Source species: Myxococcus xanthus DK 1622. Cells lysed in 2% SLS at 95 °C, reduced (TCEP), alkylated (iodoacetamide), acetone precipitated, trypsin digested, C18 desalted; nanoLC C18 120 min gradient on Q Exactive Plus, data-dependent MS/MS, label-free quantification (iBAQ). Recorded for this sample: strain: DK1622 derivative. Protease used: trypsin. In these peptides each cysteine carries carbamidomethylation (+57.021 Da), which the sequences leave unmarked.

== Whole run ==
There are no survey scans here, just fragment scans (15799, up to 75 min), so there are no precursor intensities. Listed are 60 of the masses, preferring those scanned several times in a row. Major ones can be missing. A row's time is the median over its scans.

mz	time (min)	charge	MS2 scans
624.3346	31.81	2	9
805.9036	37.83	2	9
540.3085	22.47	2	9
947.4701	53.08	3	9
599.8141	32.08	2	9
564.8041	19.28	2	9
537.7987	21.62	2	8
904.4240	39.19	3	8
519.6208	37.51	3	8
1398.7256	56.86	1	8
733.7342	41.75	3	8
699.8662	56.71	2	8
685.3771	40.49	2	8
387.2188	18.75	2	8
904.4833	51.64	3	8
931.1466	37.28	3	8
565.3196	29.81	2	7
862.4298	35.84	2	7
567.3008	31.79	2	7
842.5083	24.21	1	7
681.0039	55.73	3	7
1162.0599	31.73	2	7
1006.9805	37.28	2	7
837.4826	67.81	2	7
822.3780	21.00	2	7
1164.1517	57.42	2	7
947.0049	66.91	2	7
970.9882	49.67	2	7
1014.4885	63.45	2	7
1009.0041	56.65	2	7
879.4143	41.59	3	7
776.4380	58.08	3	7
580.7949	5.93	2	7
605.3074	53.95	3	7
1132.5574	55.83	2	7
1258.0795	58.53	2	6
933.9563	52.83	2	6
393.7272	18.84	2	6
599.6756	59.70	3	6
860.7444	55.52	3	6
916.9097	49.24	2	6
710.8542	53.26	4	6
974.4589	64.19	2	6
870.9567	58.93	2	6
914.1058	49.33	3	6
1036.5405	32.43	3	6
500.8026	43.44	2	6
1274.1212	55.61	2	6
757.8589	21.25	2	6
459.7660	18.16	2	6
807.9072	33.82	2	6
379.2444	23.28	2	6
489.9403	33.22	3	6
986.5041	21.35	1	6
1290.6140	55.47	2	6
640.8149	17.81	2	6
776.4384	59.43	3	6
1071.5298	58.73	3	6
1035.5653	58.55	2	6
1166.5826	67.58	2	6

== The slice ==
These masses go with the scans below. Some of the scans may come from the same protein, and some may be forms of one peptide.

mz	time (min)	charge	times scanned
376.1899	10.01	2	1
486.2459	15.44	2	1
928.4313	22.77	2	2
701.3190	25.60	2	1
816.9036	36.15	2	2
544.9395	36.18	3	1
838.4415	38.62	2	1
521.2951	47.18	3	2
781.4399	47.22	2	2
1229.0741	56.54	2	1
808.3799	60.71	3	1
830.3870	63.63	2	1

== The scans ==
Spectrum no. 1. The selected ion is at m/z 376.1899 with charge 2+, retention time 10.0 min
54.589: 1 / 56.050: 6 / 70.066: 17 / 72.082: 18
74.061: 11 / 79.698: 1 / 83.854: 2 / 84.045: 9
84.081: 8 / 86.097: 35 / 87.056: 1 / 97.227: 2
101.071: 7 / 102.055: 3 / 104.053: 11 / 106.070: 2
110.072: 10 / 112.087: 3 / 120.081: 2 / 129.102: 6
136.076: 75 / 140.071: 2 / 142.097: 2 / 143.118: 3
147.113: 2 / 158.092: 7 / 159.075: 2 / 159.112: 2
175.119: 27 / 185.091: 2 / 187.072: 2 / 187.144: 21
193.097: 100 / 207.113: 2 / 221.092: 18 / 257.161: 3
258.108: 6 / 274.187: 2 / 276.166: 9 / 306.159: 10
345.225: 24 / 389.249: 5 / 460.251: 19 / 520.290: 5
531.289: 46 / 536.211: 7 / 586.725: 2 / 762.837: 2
Peak annotations:
72.082  imm. V
112.087  imm. R-NH3
136.076  imm. Y
158.092  y1-NH3
159.075  internal AD-CO
175.119  y1
187.072  internal AD
193.097  a2
221.092  b2
257.161  y2-NH3
258.108  internal ADA
274.187  y2
345.225  y3
460.251  y4
531.289  y5
Call: GYADAVR
Assignment confidence: almost certain, 99%
Not ruled out: none

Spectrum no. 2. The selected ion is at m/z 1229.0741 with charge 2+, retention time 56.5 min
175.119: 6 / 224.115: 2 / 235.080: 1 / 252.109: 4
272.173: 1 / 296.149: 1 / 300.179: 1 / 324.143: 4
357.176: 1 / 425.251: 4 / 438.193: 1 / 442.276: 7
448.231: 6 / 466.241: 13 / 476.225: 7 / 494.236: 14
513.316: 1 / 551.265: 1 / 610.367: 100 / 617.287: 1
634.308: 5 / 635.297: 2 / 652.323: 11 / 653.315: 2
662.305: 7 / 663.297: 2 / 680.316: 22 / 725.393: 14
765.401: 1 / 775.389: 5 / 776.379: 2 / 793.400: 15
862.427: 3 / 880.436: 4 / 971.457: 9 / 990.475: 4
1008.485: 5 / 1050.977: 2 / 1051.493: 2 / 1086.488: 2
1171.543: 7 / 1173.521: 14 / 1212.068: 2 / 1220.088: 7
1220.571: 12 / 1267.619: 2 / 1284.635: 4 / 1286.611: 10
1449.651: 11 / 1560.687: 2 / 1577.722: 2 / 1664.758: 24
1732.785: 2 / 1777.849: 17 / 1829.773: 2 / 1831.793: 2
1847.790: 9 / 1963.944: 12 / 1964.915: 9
Peak annotations:
175.119  y1
224.115  internal NH-CO
252.109  internal NH
296.149  internal HW-CO
324.143  internal HW
357.176  b3
425.251  y4-NH3
442.276  y4
466.241  a4
476.225  b4-H2O
494.236  b4
513.316  y5
610.367  y6
634.308  b10-NH3²⁺
635.297  y12-NH3²⁺
652.323  a5
662.305  b5-H2O
663.297  b5-NH3
680.316  b5
725.393  y7
765.401  a6
775.389  b6-H2O
776.379  b6-NH3
793.400  b6
862.427  b7-H2O
880.436  b7
971.457  y9
990.475  b8-H2O
1008.485  b8
1050.977  y18²⁺
1086.488  y10
1171.543  b9
1173.521  y11
1220.088  precursor-H2O²⁺
1220.571  precursor-NH3²⁺
1267.619  b10-NH3
1284.635  b10
1286.611  y12
1449.651  y13
1560.687  y14-NH3
1577.722  y14
1664.758  y15
1732.785  b14
1777.849  y16
1829.773  b15-H2O
1847.790  b15
1963.944  y17
Call: ELNHWLSQYISDMDDPAPAVR
Assignment confidence: almost certain, 99%
Not ruled out: none

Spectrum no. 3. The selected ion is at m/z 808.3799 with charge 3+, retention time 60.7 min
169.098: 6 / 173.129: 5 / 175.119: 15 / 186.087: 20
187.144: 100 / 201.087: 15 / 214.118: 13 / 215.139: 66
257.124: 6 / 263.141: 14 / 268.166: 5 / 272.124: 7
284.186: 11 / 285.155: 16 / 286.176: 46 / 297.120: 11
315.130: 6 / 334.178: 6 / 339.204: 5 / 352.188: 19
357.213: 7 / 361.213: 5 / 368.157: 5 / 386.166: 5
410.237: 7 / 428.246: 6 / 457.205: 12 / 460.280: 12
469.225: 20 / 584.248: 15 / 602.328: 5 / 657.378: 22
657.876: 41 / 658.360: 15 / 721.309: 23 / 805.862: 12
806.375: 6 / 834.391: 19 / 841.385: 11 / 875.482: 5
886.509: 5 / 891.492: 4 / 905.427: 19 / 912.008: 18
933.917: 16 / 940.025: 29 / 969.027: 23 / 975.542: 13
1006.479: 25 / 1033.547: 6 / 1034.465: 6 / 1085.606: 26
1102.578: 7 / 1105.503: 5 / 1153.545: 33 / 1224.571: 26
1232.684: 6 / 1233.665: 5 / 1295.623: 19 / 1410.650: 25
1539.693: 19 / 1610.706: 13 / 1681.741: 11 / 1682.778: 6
Peak annotations:
175.119  y1
186.087  internal GQ
187.144  a2
201.087  internal AE
214.118  internal AAA
215.139  b2
257.124  internal GQA
268.166  b3-H2O
272.124  internal AAE
286.176  b3
297.120  internal EGQ-H2O
315.130  internal EGQ
339.204  b4-H2O
357.213  b4
386.166  internal AEGQ
410.237  b5-H2O
428.246  b5
469.225  y3
584.248  y4
721.309  y5
805.862  y14²⁺
834.391  y6
841.385  y15²⁺
905.427  y7
933.917  y17²⁺
1006.479  y8
1153.545  y9
1224.571  y10
1295.623  y11
1410.650  y12
1539.693  y13
1610.706  y14
1681.741  y15
Call: TLAAAEGQAAEDAAFTALHDYMR
Assignment confidence: almost certain, 99%
Not ruled out: none

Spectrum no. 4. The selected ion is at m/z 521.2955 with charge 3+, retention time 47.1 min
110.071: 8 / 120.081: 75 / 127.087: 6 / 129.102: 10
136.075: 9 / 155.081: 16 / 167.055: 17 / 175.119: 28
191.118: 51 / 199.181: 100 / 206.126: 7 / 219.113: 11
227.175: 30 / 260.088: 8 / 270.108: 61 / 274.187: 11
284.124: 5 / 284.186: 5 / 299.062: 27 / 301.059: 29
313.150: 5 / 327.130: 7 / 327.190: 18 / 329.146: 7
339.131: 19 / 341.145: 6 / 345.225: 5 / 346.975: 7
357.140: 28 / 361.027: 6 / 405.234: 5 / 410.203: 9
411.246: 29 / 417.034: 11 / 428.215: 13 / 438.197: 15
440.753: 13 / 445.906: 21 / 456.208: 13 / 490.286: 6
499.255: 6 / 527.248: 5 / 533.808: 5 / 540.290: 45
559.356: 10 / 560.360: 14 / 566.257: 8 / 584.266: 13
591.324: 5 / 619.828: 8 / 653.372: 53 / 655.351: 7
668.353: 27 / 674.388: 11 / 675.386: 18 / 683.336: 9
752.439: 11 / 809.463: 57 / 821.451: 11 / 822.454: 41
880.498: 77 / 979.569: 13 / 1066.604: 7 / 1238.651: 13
Peak annotations:
110.071  imm. H
127.087  internal PG-CO
155.081  internal PG
175.119  y1
199.181  a2
206.126  y3²⁺
227.175  b2
260.088  internal GDS
270.108  internal PGD
274.187  y2
327.190  y5²⁺
357.140  internal PGDS
405.234  y7²⁺
411.246  y3
440.753  y8²⁺
445.906  y13³⁺
456.208  internal PGDSV
490.286  y9²⁺
527.248  internal PGDSVA
533.808  y10²⁺
540.290  y4
591.324  y11²⁺
619.828  y12²⁺
653.372  y5
668.353  y13²⁺
752.439  y6
809.463  y7
880.498  y8
979.569  y9
1066.604  y10
1238.651  y12
Call: ILPGDSVAGVLEHVR
Assignment confidence: almost certain, 99%
Not ruled out: none

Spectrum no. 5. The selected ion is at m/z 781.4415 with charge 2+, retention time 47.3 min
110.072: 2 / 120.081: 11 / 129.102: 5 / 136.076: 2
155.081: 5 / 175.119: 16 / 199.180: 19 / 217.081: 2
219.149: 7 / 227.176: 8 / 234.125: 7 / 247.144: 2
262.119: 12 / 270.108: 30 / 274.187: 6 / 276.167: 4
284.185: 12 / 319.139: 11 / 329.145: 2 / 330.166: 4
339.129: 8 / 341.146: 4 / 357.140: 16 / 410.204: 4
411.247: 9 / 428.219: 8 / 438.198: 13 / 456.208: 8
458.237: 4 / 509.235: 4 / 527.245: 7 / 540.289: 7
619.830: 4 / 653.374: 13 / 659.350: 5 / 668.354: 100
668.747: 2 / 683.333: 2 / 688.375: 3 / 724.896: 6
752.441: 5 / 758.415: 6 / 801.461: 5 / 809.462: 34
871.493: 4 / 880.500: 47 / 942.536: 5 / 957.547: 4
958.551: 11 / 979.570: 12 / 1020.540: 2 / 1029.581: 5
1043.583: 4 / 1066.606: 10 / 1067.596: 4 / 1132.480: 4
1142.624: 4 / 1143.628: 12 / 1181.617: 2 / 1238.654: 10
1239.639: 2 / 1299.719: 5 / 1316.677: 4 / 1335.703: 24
The same neutral mass as scan 4, in a different charge state and at about the same time. Shared peaks include that scan's y6, y7, y8, y9, y10, y12, y12²⁺ and y13²⁺.
Peak annotations:
110.072  imm. H
155.081  internal PG
175.119  y1
199.180  a2
227.176  b2
270.108  internal PGD
274.187  y2
357.140  internal PGDS
411.247  y3
456.208  internal PGDSV
527.245  internal PGDSVA
540.289  y4
619.830  y12²⁺
653.374  y5
659.350  y13-H2O²⁺
668.354  y13²⁺
724.896  y14²⁺
752.441  y6
809.462  y7
880.500  y8
979.570  y9
1066.606  y10
1181.617  y11
1238.654  y12
1335.703  y13
Call: ILPGDSVAGVLEHVR
Assignment confidence: almost certain, 99%
Not ruled out: none

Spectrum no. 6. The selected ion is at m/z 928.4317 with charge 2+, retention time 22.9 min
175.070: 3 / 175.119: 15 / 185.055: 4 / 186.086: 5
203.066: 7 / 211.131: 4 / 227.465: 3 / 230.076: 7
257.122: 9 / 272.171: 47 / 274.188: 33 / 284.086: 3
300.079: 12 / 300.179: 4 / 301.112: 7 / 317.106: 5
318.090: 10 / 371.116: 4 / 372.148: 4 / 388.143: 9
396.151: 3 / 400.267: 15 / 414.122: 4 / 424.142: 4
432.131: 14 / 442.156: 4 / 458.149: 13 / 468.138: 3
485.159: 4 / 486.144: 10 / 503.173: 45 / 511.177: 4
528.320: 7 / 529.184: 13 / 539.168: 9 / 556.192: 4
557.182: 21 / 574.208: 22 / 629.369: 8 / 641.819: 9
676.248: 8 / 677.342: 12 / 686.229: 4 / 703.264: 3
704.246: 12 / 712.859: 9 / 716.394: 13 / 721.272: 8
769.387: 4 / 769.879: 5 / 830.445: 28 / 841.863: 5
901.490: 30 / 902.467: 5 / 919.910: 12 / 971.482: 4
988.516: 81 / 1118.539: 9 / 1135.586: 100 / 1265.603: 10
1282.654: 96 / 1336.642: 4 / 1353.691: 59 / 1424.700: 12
Peak annotations:
175.070  a2
175.119  y1
185.055  b2-H2O
186.086  internal NA
203.066  b2
230.076  internal DN
257.122  internal NAA
272.171  y2
300.079  b3-H2O
301.112  internal DNA
317.106  internal SDN
318.090  b3
372.148  internal DNAA
388.143  internal SDNA
400.267  y3
414.122  b4-H2O
432.131  b4
485.159  b5-H2O
486.144  b5-NH3
503.173  b5
528.320  y4
556.192  b6-H2O
557.182  b6-NH3
574.208  b6
629.369  y5
641.819  y11²⁺
677.342  y12²⁺
703.264  b7-H2O
704.246  b7-NH3
712.859  y13²⁺
716.394  y6
721.272  b7
769.879  y14²⁺
830.445  y7
901.490  y8
919.910  precursor-NH3²⁺
971.482  y9-NH3
988.516  y9
1118.539  y10-NH3
1135.586  y10
1265.603  y11-NH3
1282.654  y11
1336.642  y12-NH3
1353.691  y12
1424.700  y13
Call: DSDNAAFFSANSTQKPR
Assignment confidence: almost certain, 99%
Not ruled out: none

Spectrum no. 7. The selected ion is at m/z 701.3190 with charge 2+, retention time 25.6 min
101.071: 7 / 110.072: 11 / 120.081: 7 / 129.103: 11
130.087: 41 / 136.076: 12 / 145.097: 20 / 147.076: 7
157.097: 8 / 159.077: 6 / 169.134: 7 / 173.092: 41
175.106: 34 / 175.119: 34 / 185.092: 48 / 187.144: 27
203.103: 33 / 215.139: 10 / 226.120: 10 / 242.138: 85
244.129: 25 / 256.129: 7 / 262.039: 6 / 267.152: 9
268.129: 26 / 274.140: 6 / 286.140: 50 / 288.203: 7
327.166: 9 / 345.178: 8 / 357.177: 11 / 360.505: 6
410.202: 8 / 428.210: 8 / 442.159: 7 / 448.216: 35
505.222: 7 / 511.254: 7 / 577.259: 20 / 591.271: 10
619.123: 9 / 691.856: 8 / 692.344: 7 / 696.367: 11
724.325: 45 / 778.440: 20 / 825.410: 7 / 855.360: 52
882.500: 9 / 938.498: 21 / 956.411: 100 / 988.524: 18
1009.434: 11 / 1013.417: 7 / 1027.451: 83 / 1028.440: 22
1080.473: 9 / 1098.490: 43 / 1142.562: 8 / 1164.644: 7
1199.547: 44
Peak annotations:
120.081  imm. F
145.097  internal TA-CO
173.092  internal TA
175.106  a2
175.119  y1
185.092  b2-H2O
203.103  b2
226.120  internal TAA-H2O
244.129  internal TAA
256.129  internal TTA-H2O
274.140  internal TTA
286.140  b3-H2O
345.178  internal TTAA
357.177  b4-H2O
428.210  b5-H2O
448.216  y4
505.222  y9-H2O²⁺
577.259  y5
591.271  y11-H2O²⁺
724.325  y6
855.360  y7
956.411  y8
1009.434  y9-H2O
1027.451  y9
1080.473  b11-H2O
1098.490  b11
1199.547  y11
Call: TTTAATMFEGSER
Assignment confidence: almost certain, 99%
Not ruled out: none

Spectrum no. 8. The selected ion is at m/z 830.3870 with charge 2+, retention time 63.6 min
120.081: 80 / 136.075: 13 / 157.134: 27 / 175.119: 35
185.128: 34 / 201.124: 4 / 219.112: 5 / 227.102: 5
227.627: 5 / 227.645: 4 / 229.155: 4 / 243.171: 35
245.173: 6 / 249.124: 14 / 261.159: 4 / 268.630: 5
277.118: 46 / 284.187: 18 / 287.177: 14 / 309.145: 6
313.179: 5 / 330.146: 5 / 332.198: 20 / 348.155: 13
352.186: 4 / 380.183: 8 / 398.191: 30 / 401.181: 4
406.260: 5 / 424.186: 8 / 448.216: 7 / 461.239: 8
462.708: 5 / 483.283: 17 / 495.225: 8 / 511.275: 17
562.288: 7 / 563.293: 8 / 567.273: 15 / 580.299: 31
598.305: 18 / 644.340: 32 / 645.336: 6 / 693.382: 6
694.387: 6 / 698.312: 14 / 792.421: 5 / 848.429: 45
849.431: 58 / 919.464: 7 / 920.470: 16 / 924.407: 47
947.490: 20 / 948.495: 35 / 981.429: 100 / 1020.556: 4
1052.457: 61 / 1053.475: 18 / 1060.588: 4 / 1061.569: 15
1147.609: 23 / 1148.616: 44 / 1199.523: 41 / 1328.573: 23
Peak annotations:
120.081  imm. F
157.134  a2
175.119  y1
185.128  b2
219.112  internal FA
227.102  internal PE
249.124  internal FE-CO
261.159  internal LF
277.118  internal FE
330.146  internal EFA-H2O
332.198  b3
348.155  internal EFA
424.186  internal FEF
461.239  b4
462.708  y8²⁺
495.225  internal FEFA
567.273  y5
698.312  y6
924.407  y8
981.429  y9
1052.457  y10
1199.523  y11
1328.573  y12
Call: ALFEFAGPEMGFGMR
Assignment confidence: almost certain, 99%
Not ruled out: none

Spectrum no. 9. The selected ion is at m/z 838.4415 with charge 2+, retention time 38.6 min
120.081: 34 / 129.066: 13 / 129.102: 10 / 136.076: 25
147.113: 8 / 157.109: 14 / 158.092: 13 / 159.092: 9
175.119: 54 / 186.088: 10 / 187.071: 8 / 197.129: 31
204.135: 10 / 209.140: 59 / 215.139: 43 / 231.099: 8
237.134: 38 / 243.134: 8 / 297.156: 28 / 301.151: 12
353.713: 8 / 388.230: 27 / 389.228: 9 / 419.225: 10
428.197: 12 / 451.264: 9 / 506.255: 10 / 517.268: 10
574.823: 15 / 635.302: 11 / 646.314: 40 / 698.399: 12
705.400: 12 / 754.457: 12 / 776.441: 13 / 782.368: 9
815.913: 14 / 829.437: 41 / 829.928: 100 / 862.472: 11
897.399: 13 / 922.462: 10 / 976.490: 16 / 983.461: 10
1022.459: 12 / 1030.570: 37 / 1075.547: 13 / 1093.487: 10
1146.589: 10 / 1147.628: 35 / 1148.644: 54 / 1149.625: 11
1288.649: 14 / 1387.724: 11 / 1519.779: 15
Peak annotations:
120.081  imm. F
157.109  y1-H2O
158.092  y1-NH3
175.119  y1
388.230  y4
517.268  y5
646.314  y6
829.437  precursor-H2O²⁺
829.928  precursor-NH3²⁺
1022.459  y10
1030.570  b10
1093.487  y11
1288.649  b12
1387.724  b13
1519.779  y15
Call: RTVLLAFGGDEEVGGR
Assignment confidence: almost certain, 99%
Not ruled out: none
Probably co-isolated: EIETYHNLLEGGQEDFESSGAGK, charge 3, m/z 837.38; its peaks: y1 147.113, y2 204.135, b2 243.134, y5 419.225, y6 506.255, y7 635.302, y8 782.368, y9 897.399

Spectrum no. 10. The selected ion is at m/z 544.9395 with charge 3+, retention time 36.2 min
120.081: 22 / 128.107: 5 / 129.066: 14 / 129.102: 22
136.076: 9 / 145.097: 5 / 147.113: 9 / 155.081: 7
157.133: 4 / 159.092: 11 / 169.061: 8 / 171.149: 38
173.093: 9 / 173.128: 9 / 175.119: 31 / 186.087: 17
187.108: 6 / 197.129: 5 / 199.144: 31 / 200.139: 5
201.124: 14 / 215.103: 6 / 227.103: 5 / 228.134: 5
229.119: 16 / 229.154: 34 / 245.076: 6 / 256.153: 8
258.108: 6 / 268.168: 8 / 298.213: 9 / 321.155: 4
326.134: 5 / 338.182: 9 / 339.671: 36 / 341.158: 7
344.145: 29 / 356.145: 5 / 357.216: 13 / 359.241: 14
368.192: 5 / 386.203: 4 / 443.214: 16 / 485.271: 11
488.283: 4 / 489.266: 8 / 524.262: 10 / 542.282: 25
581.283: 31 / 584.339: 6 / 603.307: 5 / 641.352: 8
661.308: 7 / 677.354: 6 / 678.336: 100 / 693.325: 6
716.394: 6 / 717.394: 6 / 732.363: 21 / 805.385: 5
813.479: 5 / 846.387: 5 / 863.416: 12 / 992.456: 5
Peak annotations:
136.076  imm. Y
155.081  internal PG
159.092  imm. W
171.149  a2
175.119  y1
186.087  internal GQ
187.108  internal DV-CO
199.144  b2
201.124  internal VE-CO
215.103  internal DV
229.119  internal VE
245.076  internal ED
298.213  b3
321.155  y2-NH3
326.134  internal VED-H2O
338.182  y2
339.671  y5²⁺
341.158  internal PGW
344.145  internal VED
443.214  internal VVED
524.262  y3
542.282  b5
581.283  y4
641.352  b6
661.308  y5-NH3
678.336  y5
846.387  y7-NH3
863.416  y7
992.456  y8
Call: VVVEDVEGQPGWYR
Assignment confidence: almost certain, 99%
Not ruled out: none

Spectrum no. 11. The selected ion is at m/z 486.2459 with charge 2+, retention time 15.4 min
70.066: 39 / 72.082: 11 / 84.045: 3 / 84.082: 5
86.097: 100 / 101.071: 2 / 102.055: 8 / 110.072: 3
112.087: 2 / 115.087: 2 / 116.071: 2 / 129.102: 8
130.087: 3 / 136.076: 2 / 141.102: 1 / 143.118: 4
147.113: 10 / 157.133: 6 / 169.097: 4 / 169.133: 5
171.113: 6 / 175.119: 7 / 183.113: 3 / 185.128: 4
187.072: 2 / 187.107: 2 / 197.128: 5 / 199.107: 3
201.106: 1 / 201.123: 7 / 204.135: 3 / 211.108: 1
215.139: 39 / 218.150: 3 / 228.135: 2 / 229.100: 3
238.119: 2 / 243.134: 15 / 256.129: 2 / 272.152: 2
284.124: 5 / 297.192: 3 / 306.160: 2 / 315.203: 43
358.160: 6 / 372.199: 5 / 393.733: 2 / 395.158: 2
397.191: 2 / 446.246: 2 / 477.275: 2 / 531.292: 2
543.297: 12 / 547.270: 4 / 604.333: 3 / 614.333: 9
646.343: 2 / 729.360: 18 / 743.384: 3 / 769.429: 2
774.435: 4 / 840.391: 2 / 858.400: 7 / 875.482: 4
Peak annotations:
70.066  imm. P
84.045  imm. E-H2O
84.082  imm. K-NH3
86.097  imm. L/I
102.055  imm. E
129.102  y1-H2O
130.087  y1-NH3
141.102  internal AP-CO
147.113  y1
169.097  internal AP
187.072  internal DA
201.106  internal PM-CO
201.123  y2-NH3
215.139  a2
218.150  y2
229.100  internal PM
243.134  b2
272.152  y5²⁺
284.124  internal DAP
297.192  y3-H2O
315.203  y3
358.160  b3
397.191  internal APMP
446.246  y4
543.297  y5
614.333  y6
729.360  y7
840.391  y8-H2O
858.400  y8
Call: LEDAPMPAK
Assignment confidence: almost certain, 99%
Not ruled out: none

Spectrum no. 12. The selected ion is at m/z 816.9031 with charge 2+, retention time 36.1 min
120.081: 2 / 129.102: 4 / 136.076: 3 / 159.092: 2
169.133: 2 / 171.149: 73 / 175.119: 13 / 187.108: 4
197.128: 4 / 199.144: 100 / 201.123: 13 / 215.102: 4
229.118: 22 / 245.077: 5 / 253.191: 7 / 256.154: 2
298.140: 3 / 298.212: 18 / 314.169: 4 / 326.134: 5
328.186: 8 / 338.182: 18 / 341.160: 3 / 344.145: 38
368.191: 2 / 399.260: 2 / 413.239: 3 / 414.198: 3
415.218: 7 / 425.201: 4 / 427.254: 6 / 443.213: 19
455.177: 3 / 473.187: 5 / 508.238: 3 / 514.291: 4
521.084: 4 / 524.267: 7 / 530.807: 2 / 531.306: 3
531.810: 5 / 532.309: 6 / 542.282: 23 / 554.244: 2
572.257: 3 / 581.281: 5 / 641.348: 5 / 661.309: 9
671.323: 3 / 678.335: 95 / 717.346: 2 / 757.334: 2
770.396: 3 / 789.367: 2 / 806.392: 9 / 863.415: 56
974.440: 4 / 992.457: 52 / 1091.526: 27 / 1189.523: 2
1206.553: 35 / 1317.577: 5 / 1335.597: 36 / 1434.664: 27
The same neutral mass as scan 10, in a different charge state and at about the same time. The peaks in common include that scan's b5, b6, y1, y2, y4, y5, y7 and y8.
Peak annotations:
136.076  imm. Y
159.092  imm. W
171.149  a2
175.119  y1
187.108  internal DV-CO
199.144  b2
201.123  internal VE-CO
215.102  internal DV
229.118  internal VE
245.077  internal ED
298.212  b3
326.134  internal VED-H2O
328.186  internal VVE
338.182  y2
341.160  internal PGW
344.145  internal VED
399.260  a4
414.198  internal VEGQ
427.254  b4
443.213  internal VVED
473.187  internal EDVE
542.282  b5
581.281  y4
641.348  b6
661.309  y5-NH3
678.335  y5
770.396  b7
789.367  y6-NH3
806.392  y6
863.415  y7
974.440  y8-H2O
992.457  y8
1091.526  y9
1189.523  y10-NH3
1206.553  y10
1317.577  y11-H2O
1335.597  y11
1434.664  y12
Call: VVVEDVEGQPGWYR
Assignment confidence: almost certain, 99%
Not ruled out: none

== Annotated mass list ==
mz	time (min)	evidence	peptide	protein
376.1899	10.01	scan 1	GYADAVR	Peptidase, M20E (Gly-X carboxypeptidase) subfamily (Q1DA13)
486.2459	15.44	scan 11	LEDAPMPAK	Peptidase, M20E (Gly-X carboxypeptidase) subfamily (Q1DA13)
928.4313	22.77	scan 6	DSDNAAFFSANSTQKPR	Type VI secretion protein (Q1D304)
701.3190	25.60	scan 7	TTTAATMFEGSER	Peptidase, M20E (Gly-X carboxypeptidase) subfamily (Q1DA13)
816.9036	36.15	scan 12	VVVEDVEGQPGWYR	Type VI secretion protein (Q1D304)
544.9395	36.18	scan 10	VVVEDVEGQPGWYR	Type VI secretion protein (Q1D304)
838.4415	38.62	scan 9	RTVLLAFGGDEEVGGR	Peptidase, M20E (Gly-X carboxypeptidase) subfamily (Q1DA13)
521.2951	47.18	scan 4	ILPGDSVAGVLEHVR	Peptidase, M20E (Gly-X carboxypeptidase) subfamily (Q1DA13)
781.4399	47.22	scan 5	ILPGDSVAGVLEHVR	Peptidase, M20E (Gly-X carboxypeptidase) subfamily (Q1DA13)
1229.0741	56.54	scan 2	ELNHWLSQYISDMDDPAPAVR	Type VI secretion protein (Q1D304)
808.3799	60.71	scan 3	TLAAAEGQAAEDAAFTALHDYMR	Peptidase, M20E (Gly-X carboxypeptidase) subfamily (Q1DA13)
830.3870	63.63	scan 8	ALFEFAGPEMGFGMR	Peptidase, M20E (Gly-X carboxypeptidase) subfamily (Q1DA13)

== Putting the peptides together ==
- Scans 1, 3, 4, 5, 7, 8, 9 and 11: 7 peptides of Peptidase, M20E (Gly-X carboxypeptidase) subfamily (MXAN_2289, Q1DA13). These scans cover residues 60-82, 180-195, 277-285, 292-306, 335-347, 363-377 and 471-477 of its 488 residues.
- Scans 2, 6, 10 and 12: 3 peptides of Type VI secretion protein (MXAN_4808, Q1D304). These scans cover residues 354-370, 424-444 and 454-467 of its 494 residues.